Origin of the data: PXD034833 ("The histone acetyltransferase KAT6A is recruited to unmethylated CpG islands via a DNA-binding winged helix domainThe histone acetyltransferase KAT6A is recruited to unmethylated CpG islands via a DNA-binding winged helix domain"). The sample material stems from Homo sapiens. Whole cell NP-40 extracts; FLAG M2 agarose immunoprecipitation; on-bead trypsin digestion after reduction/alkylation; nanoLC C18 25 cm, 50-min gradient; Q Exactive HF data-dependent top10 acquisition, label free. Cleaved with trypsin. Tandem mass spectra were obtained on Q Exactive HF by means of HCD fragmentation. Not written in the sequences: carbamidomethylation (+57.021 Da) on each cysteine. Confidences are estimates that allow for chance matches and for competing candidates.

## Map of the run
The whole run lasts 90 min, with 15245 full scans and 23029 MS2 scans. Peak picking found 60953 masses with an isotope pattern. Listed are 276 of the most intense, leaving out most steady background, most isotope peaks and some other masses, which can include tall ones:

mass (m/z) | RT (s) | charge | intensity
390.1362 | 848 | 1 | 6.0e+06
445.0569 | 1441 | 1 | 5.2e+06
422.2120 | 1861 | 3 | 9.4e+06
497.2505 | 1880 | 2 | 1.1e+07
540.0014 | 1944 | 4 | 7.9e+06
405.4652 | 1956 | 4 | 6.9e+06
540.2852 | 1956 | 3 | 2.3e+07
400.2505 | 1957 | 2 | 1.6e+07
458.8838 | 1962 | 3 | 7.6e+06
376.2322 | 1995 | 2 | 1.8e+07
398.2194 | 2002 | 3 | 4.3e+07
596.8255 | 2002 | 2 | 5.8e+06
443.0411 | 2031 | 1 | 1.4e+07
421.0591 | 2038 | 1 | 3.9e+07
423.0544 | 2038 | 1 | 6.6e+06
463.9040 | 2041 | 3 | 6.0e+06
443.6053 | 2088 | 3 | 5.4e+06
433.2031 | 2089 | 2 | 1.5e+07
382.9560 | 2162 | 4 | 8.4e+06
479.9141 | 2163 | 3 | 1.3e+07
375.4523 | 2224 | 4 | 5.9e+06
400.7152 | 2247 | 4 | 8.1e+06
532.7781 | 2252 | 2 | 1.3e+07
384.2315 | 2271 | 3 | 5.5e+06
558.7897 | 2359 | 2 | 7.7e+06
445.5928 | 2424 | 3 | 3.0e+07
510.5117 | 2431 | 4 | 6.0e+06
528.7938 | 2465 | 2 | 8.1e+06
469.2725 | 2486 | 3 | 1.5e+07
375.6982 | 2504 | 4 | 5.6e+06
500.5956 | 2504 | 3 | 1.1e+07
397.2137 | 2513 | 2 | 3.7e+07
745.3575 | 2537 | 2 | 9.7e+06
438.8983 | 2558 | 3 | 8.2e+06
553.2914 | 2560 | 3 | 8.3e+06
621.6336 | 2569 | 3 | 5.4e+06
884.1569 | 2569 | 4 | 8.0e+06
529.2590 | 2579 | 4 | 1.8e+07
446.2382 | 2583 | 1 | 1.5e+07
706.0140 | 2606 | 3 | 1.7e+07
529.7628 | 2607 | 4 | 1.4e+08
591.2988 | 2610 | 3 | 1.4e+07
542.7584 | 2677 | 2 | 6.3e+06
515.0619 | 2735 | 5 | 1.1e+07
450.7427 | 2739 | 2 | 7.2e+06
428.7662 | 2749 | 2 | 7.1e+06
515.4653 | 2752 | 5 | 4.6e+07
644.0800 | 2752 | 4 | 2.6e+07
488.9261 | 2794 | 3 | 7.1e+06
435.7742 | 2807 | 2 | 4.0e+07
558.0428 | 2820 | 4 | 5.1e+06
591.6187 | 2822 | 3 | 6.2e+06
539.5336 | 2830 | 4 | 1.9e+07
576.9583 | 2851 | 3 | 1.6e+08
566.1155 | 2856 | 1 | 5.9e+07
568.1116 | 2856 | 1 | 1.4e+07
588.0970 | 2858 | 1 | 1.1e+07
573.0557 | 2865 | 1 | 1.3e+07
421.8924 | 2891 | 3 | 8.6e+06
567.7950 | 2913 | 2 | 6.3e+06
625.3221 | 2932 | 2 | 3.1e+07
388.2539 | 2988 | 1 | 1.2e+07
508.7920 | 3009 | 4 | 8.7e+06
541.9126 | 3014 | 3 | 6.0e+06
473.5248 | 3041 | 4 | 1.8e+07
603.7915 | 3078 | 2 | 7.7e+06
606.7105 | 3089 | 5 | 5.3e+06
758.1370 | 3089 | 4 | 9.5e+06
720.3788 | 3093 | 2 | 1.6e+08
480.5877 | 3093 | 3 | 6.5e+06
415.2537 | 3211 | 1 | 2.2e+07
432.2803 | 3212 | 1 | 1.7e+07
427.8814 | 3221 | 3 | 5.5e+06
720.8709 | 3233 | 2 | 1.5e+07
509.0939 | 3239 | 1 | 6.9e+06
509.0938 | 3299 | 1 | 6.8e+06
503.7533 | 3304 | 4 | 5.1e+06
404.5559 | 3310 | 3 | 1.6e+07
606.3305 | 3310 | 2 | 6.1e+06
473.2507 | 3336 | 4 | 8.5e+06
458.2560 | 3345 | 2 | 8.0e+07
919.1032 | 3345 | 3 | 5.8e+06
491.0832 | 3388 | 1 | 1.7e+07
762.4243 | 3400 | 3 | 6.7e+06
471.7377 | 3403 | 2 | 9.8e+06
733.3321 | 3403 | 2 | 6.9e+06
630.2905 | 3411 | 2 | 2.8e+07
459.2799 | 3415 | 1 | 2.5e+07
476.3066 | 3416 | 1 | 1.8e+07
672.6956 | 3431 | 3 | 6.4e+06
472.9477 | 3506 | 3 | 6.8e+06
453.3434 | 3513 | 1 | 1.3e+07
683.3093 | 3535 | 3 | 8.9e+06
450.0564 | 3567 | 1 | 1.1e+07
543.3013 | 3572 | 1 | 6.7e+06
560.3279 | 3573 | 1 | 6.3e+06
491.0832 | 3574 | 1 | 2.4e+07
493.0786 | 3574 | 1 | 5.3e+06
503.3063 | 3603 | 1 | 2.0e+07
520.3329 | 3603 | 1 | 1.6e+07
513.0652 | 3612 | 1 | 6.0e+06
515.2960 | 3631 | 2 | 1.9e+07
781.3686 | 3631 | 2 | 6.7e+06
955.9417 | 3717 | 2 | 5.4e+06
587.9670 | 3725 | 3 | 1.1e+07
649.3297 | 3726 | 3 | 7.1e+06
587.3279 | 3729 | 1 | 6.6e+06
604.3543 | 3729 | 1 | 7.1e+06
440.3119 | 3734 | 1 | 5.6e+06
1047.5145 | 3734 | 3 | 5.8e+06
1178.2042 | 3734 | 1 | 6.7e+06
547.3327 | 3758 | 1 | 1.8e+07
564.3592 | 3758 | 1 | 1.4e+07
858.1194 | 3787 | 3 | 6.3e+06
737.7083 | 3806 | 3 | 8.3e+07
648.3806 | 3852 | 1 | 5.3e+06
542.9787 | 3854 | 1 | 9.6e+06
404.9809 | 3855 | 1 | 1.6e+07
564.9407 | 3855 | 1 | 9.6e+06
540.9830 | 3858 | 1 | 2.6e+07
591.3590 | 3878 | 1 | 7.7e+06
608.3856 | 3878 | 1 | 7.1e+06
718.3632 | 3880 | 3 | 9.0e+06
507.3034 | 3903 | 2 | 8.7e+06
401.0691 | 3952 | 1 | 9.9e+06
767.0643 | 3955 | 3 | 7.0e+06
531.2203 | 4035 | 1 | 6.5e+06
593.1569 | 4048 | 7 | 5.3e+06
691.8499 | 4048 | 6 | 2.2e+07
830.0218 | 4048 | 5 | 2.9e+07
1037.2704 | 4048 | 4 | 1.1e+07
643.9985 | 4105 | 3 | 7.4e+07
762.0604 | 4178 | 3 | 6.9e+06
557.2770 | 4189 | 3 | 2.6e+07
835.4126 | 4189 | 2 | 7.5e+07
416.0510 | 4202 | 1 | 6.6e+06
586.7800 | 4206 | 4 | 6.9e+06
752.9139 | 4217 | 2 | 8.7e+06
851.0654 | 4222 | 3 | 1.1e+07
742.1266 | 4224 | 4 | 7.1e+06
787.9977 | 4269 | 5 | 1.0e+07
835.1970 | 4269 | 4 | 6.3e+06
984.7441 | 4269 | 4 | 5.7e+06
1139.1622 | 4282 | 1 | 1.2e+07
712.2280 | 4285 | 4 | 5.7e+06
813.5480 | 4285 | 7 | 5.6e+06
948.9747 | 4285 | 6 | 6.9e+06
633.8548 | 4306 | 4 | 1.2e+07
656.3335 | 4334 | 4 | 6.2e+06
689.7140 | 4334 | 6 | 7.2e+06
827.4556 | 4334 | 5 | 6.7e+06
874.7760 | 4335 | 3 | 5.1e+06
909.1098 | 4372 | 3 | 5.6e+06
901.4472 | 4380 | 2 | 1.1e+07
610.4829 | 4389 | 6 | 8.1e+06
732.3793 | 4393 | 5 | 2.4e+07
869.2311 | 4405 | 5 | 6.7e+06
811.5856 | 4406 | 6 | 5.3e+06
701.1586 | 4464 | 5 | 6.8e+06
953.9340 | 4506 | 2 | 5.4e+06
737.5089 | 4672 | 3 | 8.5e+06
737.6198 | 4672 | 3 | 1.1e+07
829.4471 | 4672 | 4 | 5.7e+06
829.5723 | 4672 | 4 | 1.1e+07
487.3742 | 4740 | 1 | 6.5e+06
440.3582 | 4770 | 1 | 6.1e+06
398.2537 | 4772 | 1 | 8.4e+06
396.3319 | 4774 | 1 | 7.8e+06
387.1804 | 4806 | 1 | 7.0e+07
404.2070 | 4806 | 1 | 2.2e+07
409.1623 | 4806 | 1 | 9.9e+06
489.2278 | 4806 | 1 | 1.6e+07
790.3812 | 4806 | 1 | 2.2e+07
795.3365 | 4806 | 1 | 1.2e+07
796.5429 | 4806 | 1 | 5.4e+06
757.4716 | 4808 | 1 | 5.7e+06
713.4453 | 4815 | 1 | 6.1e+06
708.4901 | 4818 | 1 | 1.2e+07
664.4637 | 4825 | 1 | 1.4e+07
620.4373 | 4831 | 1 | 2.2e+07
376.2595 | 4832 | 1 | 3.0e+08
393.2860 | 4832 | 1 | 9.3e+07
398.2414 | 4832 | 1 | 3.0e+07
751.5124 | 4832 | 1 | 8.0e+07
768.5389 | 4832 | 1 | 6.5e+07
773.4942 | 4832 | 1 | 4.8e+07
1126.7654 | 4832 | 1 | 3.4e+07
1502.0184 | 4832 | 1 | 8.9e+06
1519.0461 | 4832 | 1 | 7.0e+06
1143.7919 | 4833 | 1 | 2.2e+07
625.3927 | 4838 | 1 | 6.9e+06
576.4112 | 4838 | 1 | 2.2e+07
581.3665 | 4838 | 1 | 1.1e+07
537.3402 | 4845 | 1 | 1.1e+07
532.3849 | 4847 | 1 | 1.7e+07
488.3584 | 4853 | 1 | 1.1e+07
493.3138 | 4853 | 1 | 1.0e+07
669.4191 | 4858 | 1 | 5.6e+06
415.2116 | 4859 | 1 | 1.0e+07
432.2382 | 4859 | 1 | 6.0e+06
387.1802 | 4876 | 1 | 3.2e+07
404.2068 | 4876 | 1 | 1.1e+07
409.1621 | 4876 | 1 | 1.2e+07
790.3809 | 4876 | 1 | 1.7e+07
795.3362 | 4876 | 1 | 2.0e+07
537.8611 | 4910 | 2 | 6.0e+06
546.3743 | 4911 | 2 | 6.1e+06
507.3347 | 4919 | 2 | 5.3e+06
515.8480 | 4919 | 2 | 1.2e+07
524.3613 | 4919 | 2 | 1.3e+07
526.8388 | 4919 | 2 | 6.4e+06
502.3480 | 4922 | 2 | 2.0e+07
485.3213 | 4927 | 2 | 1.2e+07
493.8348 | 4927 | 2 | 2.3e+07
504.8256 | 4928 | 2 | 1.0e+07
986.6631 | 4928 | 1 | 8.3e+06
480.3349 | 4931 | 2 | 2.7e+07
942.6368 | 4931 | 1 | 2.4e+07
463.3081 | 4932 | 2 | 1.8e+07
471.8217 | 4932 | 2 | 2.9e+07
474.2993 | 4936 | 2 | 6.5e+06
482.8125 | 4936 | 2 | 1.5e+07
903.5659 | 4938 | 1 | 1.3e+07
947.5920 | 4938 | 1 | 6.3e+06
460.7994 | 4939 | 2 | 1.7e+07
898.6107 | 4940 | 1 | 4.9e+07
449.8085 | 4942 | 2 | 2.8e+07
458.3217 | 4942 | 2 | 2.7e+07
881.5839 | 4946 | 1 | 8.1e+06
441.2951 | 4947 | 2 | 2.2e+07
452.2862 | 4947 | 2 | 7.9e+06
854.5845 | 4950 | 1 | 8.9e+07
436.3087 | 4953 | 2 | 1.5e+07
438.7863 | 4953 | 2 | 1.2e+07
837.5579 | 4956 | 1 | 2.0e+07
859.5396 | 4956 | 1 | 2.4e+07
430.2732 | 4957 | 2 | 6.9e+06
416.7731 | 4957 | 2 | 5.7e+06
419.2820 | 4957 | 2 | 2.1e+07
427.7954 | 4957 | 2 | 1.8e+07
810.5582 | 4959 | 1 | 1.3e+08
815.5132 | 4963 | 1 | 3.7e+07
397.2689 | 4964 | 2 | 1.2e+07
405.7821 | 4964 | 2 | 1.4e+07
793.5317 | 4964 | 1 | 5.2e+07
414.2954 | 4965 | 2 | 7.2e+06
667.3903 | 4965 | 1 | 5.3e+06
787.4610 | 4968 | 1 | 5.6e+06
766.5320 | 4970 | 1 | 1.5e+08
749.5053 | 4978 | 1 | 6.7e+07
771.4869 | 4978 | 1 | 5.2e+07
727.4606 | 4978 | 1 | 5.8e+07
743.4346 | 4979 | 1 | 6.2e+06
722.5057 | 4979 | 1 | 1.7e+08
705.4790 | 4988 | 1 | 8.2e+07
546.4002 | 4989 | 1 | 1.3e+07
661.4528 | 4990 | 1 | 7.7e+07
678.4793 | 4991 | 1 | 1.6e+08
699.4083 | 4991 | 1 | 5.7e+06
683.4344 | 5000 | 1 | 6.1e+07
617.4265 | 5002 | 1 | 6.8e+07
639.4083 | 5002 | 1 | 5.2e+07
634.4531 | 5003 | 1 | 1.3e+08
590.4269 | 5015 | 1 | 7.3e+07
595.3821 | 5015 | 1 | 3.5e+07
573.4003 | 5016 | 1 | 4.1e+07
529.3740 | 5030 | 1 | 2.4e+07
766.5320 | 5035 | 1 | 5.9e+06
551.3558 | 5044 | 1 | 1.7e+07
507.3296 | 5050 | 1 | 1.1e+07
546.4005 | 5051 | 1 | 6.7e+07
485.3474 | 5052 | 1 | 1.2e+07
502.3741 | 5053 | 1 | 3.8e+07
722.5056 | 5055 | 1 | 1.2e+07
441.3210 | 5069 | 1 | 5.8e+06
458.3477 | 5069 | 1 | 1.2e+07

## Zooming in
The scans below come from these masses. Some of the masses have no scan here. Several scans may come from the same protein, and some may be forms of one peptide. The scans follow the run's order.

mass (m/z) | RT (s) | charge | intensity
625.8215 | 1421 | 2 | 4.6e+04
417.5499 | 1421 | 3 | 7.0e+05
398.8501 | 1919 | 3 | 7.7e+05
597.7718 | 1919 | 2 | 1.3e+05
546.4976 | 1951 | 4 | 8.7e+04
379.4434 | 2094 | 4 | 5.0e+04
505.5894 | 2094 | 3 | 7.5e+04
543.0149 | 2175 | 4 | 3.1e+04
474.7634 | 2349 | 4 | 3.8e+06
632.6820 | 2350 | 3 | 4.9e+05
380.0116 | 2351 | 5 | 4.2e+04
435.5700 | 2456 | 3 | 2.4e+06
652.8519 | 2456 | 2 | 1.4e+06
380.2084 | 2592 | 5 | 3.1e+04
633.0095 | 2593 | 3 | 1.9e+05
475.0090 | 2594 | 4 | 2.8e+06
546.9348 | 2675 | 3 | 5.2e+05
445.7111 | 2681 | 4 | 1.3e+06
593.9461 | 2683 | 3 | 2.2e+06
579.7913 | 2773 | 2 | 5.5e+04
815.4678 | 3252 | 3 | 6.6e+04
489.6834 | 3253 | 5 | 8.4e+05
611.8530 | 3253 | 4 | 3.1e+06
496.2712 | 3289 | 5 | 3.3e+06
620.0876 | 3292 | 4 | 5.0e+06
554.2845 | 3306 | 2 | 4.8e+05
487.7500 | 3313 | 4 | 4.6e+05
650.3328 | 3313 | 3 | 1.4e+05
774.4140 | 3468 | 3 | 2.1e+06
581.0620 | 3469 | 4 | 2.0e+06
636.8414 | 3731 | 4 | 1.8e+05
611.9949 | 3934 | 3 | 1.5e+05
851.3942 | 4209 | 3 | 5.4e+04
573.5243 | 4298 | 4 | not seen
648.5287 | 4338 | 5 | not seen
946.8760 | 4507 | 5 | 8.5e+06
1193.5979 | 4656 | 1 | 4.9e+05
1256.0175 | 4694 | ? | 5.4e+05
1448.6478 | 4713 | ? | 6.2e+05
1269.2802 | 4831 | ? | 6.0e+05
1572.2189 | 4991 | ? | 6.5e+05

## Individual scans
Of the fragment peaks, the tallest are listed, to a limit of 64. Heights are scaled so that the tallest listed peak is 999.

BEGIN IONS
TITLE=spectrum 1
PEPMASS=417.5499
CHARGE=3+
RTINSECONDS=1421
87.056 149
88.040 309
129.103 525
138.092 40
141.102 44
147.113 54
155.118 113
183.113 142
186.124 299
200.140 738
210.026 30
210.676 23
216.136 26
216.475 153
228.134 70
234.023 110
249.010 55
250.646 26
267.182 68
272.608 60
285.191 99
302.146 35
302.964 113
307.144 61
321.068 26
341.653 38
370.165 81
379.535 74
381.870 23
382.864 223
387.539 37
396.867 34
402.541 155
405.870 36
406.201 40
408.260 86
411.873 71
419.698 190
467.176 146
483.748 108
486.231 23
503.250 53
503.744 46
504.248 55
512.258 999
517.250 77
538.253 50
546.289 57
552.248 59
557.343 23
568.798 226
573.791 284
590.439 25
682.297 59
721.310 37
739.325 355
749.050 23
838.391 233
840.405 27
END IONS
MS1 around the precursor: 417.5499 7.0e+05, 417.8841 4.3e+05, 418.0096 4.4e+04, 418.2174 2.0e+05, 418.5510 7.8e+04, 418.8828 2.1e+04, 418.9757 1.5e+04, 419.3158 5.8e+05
Identified fragments:
512.258 y(9)^2+
200.140 a(2)
129.103 y(1)-18
739.325 y(6)
186.124 int GK
838.391 y(7)
568.798 y(10)^2+
419.698 y(7)^2+
87.056 a(1)
467.176 y(3)
483.748 y(8)^2+
285.191 int GKV
370.165 y(6)^2+
379.535 y(10)^3+
411.873 prec-17^3+
228.134 b(2)
307.144 y(2)
682.297 y(5)
504.248 y(9)-17^2+ iso1
147.113 y(1)
503.250 y(9)-18^2+
503.744 y(9)-17^2+
341.653 y(5)^2+
721.310 y(6)-18
321.068 int CC
216.136 int SK
Matches:
1. NLGKVGSKCCK - firm

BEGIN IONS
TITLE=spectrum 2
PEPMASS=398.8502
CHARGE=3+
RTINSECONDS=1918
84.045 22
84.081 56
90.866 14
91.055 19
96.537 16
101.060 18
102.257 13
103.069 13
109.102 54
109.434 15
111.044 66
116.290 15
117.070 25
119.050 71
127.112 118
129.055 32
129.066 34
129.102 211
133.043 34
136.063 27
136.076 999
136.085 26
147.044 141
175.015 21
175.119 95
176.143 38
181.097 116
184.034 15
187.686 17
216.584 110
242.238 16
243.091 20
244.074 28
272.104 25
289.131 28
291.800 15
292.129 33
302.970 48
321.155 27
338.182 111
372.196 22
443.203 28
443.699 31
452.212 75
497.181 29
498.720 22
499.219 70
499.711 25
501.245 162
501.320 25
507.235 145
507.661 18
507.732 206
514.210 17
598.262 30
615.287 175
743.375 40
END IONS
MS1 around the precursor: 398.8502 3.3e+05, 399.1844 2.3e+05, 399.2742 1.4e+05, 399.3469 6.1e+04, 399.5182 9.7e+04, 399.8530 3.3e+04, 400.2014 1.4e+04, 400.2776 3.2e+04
Identified fragments:
136.076 immonium Y
507.732 y(7)-17^2+
615.287 y(4)
501.245 y(3)
338.182 y(2)
175.119 y(1)
452.212 y(6)^2+
84.081 immonium K-17
133.043 immonium C(cam)
292.129 b(2)
443.699 y(6)-17^2+
598.262 y(4)-17
289.131 int CK
321.155 y(2)-17
372.196 y(5)^2+
84.045 immonium Q-17
Matches:
1. YQCKNYYR - firm

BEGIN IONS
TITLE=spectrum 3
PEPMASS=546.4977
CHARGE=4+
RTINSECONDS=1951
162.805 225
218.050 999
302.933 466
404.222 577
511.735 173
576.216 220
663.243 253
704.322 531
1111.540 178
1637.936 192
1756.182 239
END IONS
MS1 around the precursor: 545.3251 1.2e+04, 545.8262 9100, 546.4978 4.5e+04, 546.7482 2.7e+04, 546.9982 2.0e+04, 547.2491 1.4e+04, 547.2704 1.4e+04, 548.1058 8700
Identified fragments:
404.222 y(3)
704.322 y(12)^2+
663.243 b(6)
576.216 b(5)
Matches:
1. GRSCDSLNNRCEGSSVQTR - tentative

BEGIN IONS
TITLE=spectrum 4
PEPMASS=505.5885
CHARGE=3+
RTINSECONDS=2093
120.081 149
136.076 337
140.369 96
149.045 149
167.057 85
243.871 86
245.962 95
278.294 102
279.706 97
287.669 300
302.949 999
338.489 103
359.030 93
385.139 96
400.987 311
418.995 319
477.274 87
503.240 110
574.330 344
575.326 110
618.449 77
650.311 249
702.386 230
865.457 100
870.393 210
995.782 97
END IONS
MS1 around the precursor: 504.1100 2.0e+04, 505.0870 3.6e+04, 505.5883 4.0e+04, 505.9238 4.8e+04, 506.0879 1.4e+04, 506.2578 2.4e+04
Identified fragments:
574.330 y(5)
136.076 immonium Y
287.669 y(5)^2+
650.311 b(5)
702.386 y(7)
870.393 b(7)
120.081 immonium F
503.240 b(4)
865.457 y(8)
477.274 y(4)
Matches:
1. RCSVFYGAPSKSR - firm

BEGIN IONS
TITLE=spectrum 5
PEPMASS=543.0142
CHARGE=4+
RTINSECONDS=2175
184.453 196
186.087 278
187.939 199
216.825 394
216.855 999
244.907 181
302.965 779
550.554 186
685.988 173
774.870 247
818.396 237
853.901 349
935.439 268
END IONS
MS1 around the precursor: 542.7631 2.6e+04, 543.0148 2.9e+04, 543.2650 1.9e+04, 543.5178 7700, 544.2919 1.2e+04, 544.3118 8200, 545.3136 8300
Identified fragments:
853.901 y(15)^2+
935.439 y(16)^2+
774.870 y(13)^2+
818.396 b(8)
Matches:
1. LGQYASPTAKRCCQDGVTR selected as M+1 - tentative

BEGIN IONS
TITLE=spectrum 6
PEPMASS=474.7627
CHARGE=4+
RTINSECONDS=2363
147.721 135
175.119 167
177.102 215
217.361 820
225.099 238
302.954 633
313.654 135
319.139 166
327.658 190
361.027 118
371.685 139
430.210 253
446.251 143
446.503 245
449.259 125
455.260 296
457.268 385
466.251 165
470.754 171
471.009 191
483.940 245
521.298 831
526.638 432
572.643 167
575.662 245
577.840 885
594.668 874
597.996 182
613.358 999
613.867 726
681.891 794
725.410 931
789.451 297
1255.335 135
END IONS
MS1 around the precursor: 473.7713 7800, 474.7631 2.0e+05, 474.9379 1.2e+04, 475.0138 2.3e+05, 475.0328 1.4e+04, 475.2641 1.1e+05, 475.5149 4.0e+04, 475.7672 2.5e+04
Identified fragments:
613.358 y(10)^2+
725.410 y(12)^2+
577.840 y(9)^2+
594.668 y(15)^3+
521.298 y(8)^2+
681.891 y(11)^2+
526.638 y(13)^3+
457.268 y(7)^2+
789.451 y(13)^2+
430.210 b(4)-17
483.940 y(12)^3+
446.503 y(15)^4+ iso1
575.662 y(14)^3+
225.099 int SH
327.658 b(6)-17^2+
175.119 y(1)
319.139 b(3)
446.251 y(15)^4+
371.685 b(7)^2+
Matches:
1. NGFKSHALQLNNRQIR - firm

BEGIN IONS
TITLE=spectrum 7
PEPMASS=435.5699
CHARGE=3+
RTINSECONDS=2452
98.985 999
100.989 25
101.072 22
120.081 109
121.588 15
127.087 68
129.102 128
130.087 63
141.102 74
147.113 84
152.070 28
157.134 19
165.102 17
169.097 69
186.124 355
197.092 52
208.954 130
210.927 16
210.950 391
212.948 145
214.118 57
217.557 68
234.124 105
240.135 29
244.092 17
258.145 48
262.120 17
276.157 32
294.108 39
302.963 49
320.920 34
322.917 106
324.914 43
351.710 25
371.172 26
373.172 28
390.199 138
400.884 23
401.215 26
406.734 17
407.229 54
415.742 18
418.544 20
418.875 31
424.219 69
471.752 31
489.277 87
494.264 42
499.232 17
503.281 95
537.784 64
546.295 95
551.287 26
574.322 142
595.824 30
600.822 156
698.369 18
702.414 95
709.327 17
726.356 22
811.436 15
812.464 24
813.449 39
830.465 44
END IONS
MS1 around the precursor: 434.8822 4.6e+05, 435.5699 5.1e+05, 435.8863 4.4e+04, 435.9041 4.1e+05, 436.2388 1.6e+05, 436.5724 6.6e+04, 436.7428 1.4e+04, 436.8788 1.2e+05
Identified fragments:
186.124 a(2)
574.322 y(5)
390.199 y(3)
129.102 y(1)-18
120.081 immonium F
503.281 y(4)
546.295 y(9)^2+
702.414 y(6)
489.277 y(8)^2+
147.113 y(1)
537.784 y(9)-17^2+
130.087 y(1)-17
214.118 b(2)
407.229 y(7)-17^2+
197.092 b(2)-17
258.145 y(2)-18
830.465 y(7)
813.449 y(7)-17
276.157 y(2)
595.824 y(10)^2+
373.172 y(3)-17
351.710 y(6)^2+
812.464 y(7)-18
101.072 immonium Q
415.742 y(7)^2+
406.734 y(7)-18^2+
Matches:
1. NVNFQKAINEK - firm

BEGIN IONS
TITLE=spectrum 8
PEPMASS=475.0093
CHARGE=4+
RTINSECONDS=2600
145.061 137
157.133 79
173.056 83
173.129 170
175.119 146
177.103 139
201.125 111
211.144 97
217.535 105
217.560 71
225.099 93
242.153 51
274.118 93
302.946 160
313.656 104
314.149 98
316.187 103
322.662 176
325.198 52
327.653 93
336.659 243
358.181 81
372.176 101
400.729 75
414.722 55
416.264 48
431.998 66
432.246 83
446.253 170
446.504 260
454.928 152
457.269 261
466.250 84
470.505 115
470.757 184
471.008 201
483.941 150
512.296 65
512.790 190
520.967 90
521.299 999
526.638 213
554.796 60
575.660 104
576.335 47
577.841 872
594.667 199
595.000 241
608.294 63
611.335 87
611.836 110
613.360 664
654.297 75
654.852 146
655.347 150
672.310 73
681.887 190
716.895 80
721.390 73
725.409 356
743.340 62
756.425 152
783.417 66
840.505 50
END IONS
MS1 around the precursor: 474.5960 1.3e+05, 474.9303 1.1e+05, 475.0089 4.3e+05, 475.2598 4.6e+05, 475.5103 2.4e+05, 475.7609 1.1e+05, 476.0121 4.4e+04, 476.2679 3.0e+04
Against scan 6, this peptide measures about 0.99 Da heavier. Shared peaks include that scan's y(10)^2+, y(11)^2+, y(12)^2+, y(12)^3+, y(13)^3+, y(14)^3+, y(15)^3+ and y(15)^4+. Moved by the same mass, divided by the ion's charge: that scan's b(7)^2+ to 372.176.
Identified fragments:
521.299 y(8)^2+
577.841 y(9)^2+
613.360 y(10)^2+
725.409 y(12)^2+
457.269 y(7)^2+
446.504 y(15)^4+ iso1
336.659 b(6)^2+
595.000 y(15)^3+ iso1
526.638 y(13)^3+
471.008 prec-17^4+ iso1
594.667 y(15)^3+
512.790 y(8)-17^2+
681.887 y(11)^2+
470.757 prec-17^4+
446.253 y(15)^4+
454.928 y(11)^3+
483.941 y(12)^3+
175.119 y(1)
145.061 a(2)
470.505 prec-18^4+
575.660 y(14)^3+
372.176 b(7)^2+
327.653 b(6)-18^2+
225.099 int SH
173.056 b(2)
432.246 y(14)^4+ iso1
716.895 y(12)-17^2+
654.297 b(6)-18
400.729 y(6)^2+
672.310 b(6)
783.417 y(6)-17
431.998 y(14)^4+
512.296 int NRQI
743.340 b(7)
416.264 y(3)
Matches:
1. N[Deamidated]GFKSHALQLNNRQIR - firm

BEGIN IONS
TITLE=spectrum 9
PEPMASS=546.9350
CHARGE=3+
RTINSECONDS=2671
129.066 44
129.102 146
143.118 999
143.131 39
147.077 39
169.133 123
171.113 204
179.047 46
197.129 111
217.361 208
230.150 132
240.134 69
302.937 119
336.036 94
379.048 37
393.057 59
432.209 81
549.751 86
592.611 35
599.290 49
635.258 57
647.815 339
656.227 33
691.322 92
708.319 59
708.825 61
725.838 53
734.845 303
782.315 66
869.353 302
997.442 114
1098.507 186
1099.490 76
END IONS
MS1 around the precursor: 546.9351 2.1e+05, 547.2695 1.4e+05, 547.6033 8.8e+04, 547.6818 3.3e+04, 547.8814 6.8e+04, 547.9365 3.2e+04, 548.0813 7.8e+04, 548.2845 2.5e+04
Identified fragments:
647.815 y(11)^2+
129.102 y(1)-18
691.322 y(12)^2+
Matches:
1. QQSDFPKETFEGPK selected as M+1 - tentative

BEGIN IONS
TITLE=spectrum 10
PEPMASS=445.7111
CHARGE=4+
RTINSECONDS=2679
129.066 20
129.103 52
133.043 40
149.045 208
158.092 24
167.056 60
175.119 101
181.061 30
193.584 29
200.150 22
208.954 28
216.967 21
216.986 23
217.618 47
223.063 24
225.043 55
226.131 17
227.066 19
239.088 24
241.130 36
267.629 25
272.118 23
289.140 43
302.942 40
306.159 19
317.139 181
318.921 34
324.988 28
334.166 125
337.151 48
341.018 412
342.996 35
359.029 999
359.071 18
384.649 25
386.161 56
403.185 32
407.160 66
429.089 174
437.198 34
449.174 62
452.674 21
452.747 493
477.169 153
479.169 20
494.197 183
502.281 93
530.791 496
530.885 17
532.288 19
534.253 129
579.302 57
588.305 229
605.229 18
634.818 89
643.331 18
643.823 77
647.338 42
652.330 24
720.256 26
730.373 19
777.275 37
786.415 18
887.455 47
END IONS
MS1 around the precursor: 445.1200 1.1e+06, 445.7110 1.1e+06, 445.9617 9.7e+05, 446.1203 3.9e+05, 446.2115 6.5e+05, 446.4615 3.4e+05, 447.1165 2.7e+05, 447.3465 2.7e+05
Identified fragments:
530.791 y(9)^2+
452.747 y(7)^2+
588.305 y(10)^2+
317.139 b(2)
477.169 b(3)
534.253 y(4)
175.119 y(1)
502.281 y(8)^2+
643.823 y(11)-17^2+
449.174 a(3)
579.302 y(10)-18^2+
887.455 y(7)-17
289.140 a(2)
647.338 y(5)
133.043 immonium C(cam)
777.275 b(6)
437.198 y(3)
720.256 b(5)
267.629 y(4)^2+
239.088 b(3)^2+
652.330 y(11)^2+
158.092 y(1)-17
306.159 y(2)
605.229 b(4)
643.331 y(11)-18^2+
786.415 y(6)-17
Matches:
1. RCCQDGVTRLPMMR - firm

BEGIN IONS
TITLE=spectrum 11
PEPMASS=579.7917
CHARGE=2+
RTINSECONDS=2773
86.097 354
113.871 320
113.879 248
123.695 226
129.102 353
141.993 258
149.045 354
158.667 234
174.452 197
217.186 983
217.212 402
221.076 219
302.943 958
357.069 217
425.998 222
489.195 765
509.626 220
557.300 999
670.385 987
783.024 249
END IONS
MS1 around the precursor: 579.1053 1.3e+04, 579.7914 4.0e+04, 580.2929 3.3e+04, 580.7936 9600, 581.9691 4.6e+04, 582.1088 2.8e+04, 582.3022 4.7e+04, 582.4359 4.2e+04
Identified fragments:
557.300 b(5)
670.385 b(6)
489.195 y(5)
86.097 immonium L/I
221.076 y(2)
Matches:
1. GRTLEIPGNSD - fair

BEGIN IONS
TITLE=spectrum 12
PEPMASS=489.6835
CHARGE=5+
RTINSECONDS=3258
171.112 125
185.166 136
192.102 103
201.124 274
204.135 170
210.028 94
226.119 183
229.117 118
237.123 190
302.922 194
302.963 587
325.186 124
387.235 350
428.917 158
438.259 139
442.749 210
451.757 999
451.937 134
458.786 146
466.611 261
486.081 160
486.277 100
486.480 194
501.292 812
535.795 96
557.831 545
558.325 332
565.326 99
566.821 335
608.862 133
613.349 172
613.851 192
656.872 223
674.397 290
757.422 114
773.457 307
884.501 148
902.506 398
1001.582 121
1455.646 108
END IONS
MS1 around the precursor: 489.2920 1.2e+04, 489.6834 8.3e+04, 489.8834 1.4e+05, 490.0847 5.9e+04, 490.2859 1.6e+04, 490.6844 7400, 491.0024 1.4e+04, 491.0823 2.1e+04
Identified fragments:
451.757 y(8)^2+
501.292 y(9)^2+
557.831 y(10)^2+
902.506 y(8)
387.235 y(7)^2+
566.821 b(10)^2+
773.457 y(7)
674.397 y(6)
201.124 int VE-28
442.749 y(8)-18^2+
486.480 prec-17^5+ iso1
237.123 a(2)
226.119 int PQ
204.135 y(2)
486.081 prec-18^5+
884.501 y(8)-18
438.259 y(12)^3+
171.112 int LG
325.186 int VPQ
1001.582 y(9)
229.117 int VE
486.277 prec-17^5+
Matches:
1. YTKKVPQVSTPTLVEVSRNLGK - good

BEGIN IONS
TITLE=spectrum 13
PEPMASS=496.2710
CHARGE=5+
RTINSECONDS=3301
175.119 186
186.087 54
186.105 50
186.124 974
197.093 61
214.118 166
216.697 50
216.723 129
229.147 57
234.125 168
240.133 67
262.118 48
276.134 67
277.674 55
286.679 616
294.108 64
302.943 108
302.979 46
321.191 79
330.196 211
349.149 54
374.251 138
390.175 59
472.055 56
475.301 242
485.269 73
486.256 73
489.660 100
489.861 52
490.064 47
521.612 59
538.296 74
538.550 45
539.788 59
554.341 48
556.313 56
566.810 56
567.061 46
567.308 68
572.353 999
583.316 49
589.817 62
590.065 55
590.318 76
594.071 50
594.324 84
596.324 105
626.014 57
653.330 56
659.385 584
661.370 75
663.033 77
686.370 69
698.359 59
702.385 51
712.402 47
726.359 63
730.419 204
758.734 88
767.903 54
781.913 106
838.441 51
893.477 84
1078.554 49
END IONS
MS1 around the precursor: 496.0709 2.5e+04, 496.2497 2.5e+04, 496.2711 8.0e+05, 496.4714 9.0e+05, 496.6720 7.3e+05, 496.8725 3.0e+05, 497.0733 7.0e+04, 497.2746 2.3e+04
Identified fragments:
572.353 y(5)
186.124 a(2)
286.679 y(5)^2+
659.385 y(6)
475.301 y(4)
330.196 y(6)^2+
730.419 y(7)
175.119 y(1)
234.125 int NF-28
214.118 b(2)
374.251 y(3)
781.913 y(14)^2+
596.324 y(11)^2+
893.477 y(8)
321.191 y(6)-18^2+
485.269 int INEK
276.134 int FQ
197.093 b(2)-17
521.612 y(14)^3+
390.175 int NFQ
539.788 y(10)^2+
229.147 y(4)-18^2+
277.674 y(5)-18^2+
349.149 int GQY
186.087 int GQ
1078.554 y(10)
583.316 b(15)^3+
554.341 y(5)-18
262.118 int NF
712.402 y(7)-18
Matches:
1. NVNFQKAINEKLGQYASPTAKR - firm

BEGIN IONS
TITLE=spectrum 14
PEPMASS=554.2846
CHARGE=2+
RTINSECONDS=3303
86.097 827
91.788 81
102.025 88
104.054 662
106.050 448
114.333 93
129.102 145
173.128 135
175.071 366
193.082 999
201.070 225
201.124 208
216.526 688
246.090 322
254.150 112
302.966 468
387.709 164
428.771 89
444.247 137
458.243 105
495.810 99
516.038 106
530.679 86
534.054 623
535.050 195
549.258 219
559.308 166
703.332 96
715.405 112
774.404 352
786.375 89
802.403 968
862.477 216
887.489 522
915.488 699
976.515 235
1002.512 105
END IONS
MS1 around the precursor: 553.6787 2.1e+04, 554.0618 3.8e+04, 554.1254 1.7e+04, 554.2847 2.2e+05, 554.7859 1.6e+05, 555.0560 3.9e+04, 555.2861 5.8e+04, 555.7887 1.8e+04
Identified fragments:
193.082 y(2)
802.403 b(7)
86.097 immonium L/I
915.488 b(8)
104.054 immonium M
887.489 a(8)
106.050 y(1)
175.071 y(2)-18
774.404 a(7)
246.090 b(2)
976.515 y(9)
549.258 b(4)
862.477 y(8)
201.124 int LS
559.308 y(6)
444.247 y(5)-18
173.128 int LS-28
254.150 int PGV
715.405 y(7)
1002.512 b(9)
458.243 b(8)^2+
703.332 b(6)
Matches:
1. MNFRPGVLSS - firm

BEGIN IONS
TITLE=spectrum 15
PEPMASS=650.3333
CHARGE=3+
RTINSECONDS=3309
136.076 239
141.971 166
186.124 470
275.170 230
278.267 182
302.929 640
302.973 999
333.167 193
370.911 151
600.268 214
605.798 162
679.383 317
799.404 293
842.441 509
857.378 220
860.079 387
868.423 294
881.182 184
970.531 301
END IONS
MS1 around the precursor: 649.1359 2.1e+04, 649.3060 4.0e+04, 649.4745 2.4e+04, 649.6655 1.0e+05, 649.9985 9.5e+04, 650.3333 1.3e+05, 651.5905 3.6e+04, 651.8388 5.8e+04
Identified fragments:
842.441 y(7)
186.124 a(2)
679.383 y(6)
970.531 y(8)
136.076 immonium Y
275.170 y(3)
333.167 b(3)-18
Matches:
1. NVHSGSTFFKYYLQGAK selected as M+2 - good

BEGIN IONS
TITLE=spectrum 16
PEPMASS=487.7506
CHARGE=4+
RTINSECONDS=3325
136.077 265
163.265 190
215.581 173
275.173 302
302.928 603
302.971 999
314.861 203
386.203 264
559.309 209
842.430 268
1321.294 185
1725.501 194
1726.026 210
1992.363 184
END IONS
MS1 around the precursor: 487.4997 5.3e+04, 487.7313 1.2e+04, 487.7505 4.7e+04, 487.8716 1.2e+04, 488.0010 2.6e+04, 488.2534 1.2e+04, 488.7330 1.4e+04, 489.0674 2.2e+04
Identified fragments:
275.173 y(3)
842.430 y(7)
136.077 immonium Y
386.203 y(4)-17
559.309 y(9)^2+
Matches:
1. NVHSGSTFFKYYLQGAK selected as M+1 - tentative

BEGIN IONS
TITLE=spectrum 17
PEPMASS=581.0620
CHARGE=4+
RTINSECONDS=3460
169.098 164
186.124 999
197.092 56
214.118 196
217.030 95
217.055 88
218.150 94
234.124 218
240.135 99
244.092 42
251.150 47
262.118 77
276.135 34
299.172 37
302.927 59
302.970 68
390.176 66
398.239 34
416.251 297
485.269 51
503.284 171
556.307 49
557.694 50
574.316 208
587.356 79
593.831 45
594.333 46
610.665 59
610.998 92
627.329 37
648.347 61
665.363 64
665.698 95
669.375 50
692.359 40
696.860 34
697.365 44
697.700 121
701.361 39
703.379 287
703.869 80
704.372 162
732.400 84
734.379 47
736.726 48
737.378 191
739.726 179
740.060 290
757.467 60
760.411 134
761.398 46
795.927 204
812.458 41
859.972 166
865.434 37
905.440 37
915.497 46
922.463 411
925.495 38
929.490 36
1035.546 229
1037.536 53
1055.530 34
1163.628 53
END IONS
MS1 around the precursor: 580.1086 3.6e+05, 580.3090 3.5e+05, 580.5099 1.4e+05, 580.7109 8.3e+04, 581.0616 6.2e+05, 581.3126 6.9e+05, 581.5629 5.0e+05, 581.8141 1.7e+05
Relative to scan 13, this peptide measures about 156.10 Da lighter. Shared peaks include that scan's b(2). Shifted by that mass: scan 13's y(3) to 218.150 (y(2) here), y(5) to 416.251 (y(4) here), y(6) to 503.284 (y(5) here), y(7) to 574.316 (y(6) here), y(8) to 737.378 (y(7) here).
Identified fragments:
186.124 a(2)
922.463 y(9)
416.251 y(4)
703.379 y(19)^3+
1035.546 y(10)
234.124 int NF-28
574.316 y(6)
795.927 y(15)^2+
214.118 b(2)
737.378 y(7)
503.284 y(5)
859.972 y(16)^2+
760.411 y(14)^2+
665.698 y(18)^3+ iso1
218.150 y(2)
703.869 y(13)^2+
262.118 int NF
390.176 int NFQ
665.363 y(18)^3+
197.092 b(2)-17
1163.628 y(11)
485.269 y(5)-18
556.307 y(6)-18
915.497 b(8)
244.092 int NE
865.434 y(8)
905.440 y(9)-17
299.172 int AIN
276.135 int FQ
398.239 y(4)-18
Matches:
1. NVNFQKAINEKLGQYASPTAK - firm

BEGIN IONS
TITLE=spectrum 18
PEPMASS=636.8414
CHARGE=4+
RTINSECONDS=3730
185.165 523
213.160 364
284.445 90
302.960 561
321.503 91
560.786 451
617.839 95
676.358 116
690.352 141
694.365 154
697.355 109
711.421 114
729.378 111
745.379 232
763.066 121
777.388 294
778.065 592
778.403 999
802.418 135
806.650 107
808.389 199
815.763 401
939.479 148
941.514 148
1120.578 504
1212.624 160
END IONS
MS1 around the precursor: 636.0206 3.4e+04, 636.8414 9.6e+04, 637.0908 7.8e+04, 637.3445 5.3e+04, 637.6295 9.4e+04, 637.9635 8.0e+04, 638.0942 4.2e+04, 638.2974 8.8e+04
Identified fragments:
778.403 y(20)^3+ iso1
778.065 y(20)^3+
185.165 a(2)
1120.578 y(10)
560.786 y(10)^2+
815.763 y(21)^3+
213.160 b(2)
745.379 y(13)-17^2+
808.389 y(7)
694.365 y(6)
941.514 b(8)
802.418 y(14)^2+
711.421 b(6)
697.355 y(12)^2+
Matches:
1. VLVNERVMPICLPSKNYAEVGR - good

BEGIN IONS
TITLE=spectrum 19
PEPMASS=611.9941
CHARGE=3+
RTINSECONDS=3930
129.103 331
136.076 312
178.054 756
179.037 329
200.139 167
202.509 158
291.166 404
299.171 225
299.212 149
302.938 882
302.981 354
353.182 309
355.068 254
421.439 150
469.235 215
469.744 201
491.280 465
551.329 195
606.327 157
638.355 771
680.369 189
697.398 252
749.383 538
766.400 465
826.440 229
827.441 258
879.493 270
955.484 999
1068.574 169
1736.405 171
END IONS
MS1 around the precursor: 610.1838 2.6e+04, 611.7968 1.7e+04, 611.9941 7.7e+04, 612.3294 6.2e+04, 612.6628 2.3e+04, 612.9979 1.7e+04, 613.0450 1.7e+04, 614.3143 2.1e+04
Identified fragments:
955.484 b(8)
638.355 y(6)
749.383 y(7)-17
491.280 y(5)
766.400 y(7)
291.166 y(3)
129.103 y(1)-18
879.493 y(8)
697.398 b(6)
826.440 b(7)
469.235 b(8)-18^2+
551.329 b(5)-17
680.369 b(6)-17
1068.574 b(9)
Matches:
1. QIRGLEEELQFSLGSK - good

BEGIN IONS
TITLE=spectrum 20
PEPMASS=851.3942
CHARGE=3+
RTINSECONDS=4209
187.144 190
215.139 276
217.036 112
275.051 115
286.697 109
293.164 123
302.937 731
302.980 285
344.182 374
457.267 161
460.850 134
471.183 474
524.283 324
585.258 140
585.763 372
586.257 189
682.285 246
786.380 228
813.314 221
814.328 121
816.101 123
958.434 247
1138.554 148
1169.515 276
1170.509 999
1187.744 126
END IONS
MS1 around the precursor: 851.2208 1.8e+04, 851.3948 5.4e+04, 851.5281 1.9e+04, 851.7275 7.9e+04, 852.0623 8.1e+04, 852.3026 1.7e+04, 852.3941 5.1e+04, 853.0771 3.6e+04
Identified fragments:
1170.509 y(10)
471.183 int PGNSD
344.182 b(3)
585.763 y(10)^2+
524.283 y(4)
1169.515 y(21)^2+
215.139 b(2)
958.434 y(8)
786.380 y(6)
187.144 a(2)
457.267 b(4)
1138.554 b(11)
Matches:
1. TLEIPGNSDPNMIPDGDFN[Deamidated]SYVR - good

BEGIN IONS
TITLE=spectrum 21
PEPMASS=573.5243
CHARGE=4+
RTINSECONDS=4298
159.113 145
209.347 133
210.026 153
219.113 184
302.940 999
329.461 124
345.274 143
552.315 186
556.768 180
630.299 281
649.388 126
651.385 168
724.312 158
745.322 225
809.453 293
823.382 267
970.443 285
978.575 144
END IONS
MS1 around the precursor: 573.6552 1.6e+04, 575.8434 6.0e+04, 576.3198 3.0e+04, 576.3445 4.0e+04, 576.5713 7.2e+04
Identified fragments:
970.443 y(7)
630.299 y(10)^2+
823.382 y(6)
745.322 y(12)^2+
552.315 b(5)-18
219.113 int FA
556.768 y(9)^2+
651.385 b(6)-18
724.312 y(5)
Matches:
1. EQLKAVMDDFAAFVEKCCK selected as M+2 - good

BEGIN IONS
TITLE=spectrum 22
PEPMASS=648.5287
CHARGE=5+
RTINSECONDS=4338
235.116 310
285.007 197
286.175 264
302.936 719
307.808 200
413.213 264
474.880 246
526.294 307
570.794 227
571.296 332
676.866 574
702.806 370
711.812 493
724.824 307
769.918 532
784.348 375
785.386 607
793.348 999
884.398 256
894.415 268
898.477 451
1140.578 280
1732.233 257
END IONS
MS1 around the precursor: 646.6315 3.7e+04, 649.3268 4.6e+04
Identified fragments:
793.348 b(13)^2+
785.386 y(6)
676.866 y(11)^2+
769.918 y(13)^2+
711.812 b(12)^2+
898.477 y(7)
784.348 b(13)-18^2+
702.806 b(12)-18^2+
571.296 y(9)^2+ iso1
235.116 b(2)
526.294 y(4)
1140.578 y(9)
413.213 y(3)
286.175 int SVV
884.398 b(15)-18^2+
474.880 b(12)^3+
570.794 y(9)^2+
Matches:
1. HPEAKRMPCAEDYLSVVLNQLCVLHEK selected as M+2 - good

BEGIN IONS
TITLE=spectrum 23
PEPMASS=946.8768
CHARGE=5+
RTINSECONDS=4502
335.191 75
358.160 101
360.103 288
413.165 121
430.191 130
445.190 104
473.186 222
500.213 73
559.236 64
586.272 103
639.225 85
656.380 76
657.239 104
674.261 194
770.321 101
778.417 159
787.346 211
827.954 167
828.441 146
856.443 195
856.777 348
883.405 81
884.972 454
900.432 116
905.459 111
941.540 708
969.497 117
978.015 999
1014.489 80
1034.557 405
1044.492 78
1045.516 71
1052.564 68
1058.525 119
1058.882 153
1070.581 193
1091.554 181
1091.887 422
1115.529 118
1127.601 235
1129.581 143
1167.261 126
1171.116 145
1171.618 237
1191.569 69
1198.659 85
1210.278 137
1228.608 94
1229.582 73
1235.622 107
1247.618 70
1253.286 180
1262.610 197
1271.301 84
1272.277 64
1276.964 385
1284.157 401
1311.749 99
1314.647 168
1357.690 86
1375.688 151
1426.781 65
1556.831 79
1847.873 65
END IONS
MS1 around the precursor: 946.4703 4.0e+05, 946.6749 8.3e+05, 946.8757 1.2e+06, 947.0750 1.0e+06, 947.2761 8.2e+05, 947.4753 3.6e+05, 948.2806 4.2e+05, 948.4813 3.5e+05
Identified fragments: none made
Matches: no confident match

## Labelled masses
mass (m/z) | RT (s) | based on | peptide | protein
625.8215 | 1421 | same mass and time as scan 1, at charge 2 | NLGKVGSKCCK | ALB
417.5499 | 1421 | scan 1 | NLGKVGSKCCK | ALB
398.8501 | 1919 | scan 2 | YQCKNYYR | HPR
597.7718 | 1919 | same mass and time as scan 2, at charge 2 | YQCKNYYR | HPR
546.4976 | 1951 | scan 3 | GRSCDSLNNRCEGSSVQTR (uncertain) | THBS1, if the peptide is right
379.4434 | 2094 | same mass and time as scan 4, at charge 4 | RCSVFYGAPSKSR | C4A (or a close relative)
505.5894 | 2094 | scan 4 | RCSVFYGAPSKSR | C4A (or a close relative)
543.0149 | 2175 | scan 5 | LGQYASPTAKRCCQDGVTR selected as M+1 (uncertain) | C4A (or a close relative), if the peptide is right
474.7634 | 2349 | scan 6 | NGFKSHALQLNNRQIR | C4A (or a close relative)
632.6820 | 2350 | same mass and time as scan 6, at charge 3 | NGFKSHALQLNNRQIR | C4A (or a close relative)
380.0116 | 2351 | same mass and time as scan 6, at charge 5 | NGFKSHALQLNNRQIR | C4A (or a close relative)
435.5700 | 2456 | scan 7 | NVNFQKAINEK | C4A (or a close relative)
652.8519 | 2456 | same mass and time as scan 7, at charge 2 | NVNFQKAINEK | C4A (or a close relative)
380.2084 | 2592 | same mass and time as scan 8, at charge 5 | N[Deamidated]GFKSHALQLNNRQIR | C4A (or a close relative)
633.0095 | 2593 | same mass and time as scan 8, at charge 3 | N[Deamidated]GFKSHALQLNNRQIR | C4A (or a close relative)
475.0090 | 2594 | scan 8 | N[Deamidated]GFKSHALQLNNRQIR | C4A (or a close relative)
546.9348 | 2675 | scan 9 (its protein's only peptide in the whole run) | QQSDFPKETFEGPK selected as M+1 (uncertain) | DHX40, if the peptide is right (rests on one peptide)
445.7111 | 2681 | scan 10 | RCCQDGVTRLPMMR | C4A (or a close relative)
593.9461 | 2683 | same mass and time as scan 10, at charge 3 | RCCQDGVTRLPMMR | C4A (or a close relative)
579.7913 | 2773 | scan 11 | GRTLEIPGNSD (uncertain) | C4A (or a close relative), if the peptide is right
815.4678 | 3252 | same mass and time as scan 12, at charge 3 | YTKKVPQVSTPTLVEVSRNLGK | ALB
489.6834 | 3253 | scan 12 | YTKKVPQVSTPTLVEVSRNLGK | ALB
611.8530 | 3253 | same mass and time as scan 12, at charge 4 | YTKKVPQVSTPTLVEVSRNLGK | ALB
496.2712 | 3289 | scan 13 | NVNFQKAINEKLGQYASPTAKR | C4A (or a close relative)
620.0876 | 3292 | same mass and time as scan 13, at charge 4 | NVNFQKAINEKLGQYASPTAKR | C4A (or a close relative)
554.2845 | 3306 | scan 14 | MNFRPGVLSS | ITIH4
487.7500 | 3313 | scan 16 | NVHSGSTFFKYYLQGAK selected as M+1 (uncertain) | ITIH4, if the peptide is right
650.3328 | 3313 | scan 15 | NVHSGSTFFKYYLQGAK selected as M+2 | ITIH4
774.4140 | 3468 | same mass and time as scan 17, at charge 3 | NVNFQKAINEKLGQYASPTAK | C4A (or a close relative)
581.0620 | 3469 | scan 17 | NVNFQKAINEKLGQYASPTAK | C4A (or a close relative)
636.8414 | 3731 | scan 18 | VLVNERVMPICLPSKNYAEVGR | HPR
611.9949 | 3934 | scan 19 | QIRGLEEELQFSLGSK | C4A (or a close relative)
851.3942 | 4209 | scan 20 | TLEIPGNSDPNMIPDGDFN[Deamidated]SYVR | C4A (or a close relative)
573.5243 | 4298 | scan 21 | EQLKAVMDDFAAFVEKCCK selected as M+2 | ALB
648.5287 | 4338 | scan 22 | HPEAKRMPCAEDYLSVVLNQLCVLHEK selected as M+2 | ALB
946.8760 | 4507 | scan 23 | unknown | -
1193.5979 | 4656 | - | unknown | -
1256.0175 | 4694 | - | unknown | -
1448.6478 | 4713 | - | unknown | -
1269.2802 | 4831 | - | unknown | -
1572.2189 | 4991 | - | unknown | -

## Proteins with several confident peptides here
- Scans 1, 12, 21 and 22: 4 peptides of Albumin (ALB, P02768). These scans cover residues 435-490 and 566-584 of its 609 residues.
- Scans 2 and 18: 2 peptides of Haptoglobin-related protein (HPR, P00739). These scans cover residues 51-58 and 198-219 of its 348 residues.
- Scans 4, 6, 7, 8, 10, 13, 17, 19 and 20: 8 peptides of Complement C4-A (C4A, P0C0L4). These scans cover residues 680-714, 957-979, 1337-1365 and 1565-1577 of its 1744 residues. Each could also come from a close relative. Scans 5 and 11 may belong here too.
- Scans 14 and 15: 2 peptides of Inter-alpha-trypsin inhibitor heavy chain H4 (ITIH4, Q14624). These scans cover residues 617-633 and 658-667 of its 930 residues. Scan 16 may belong here too.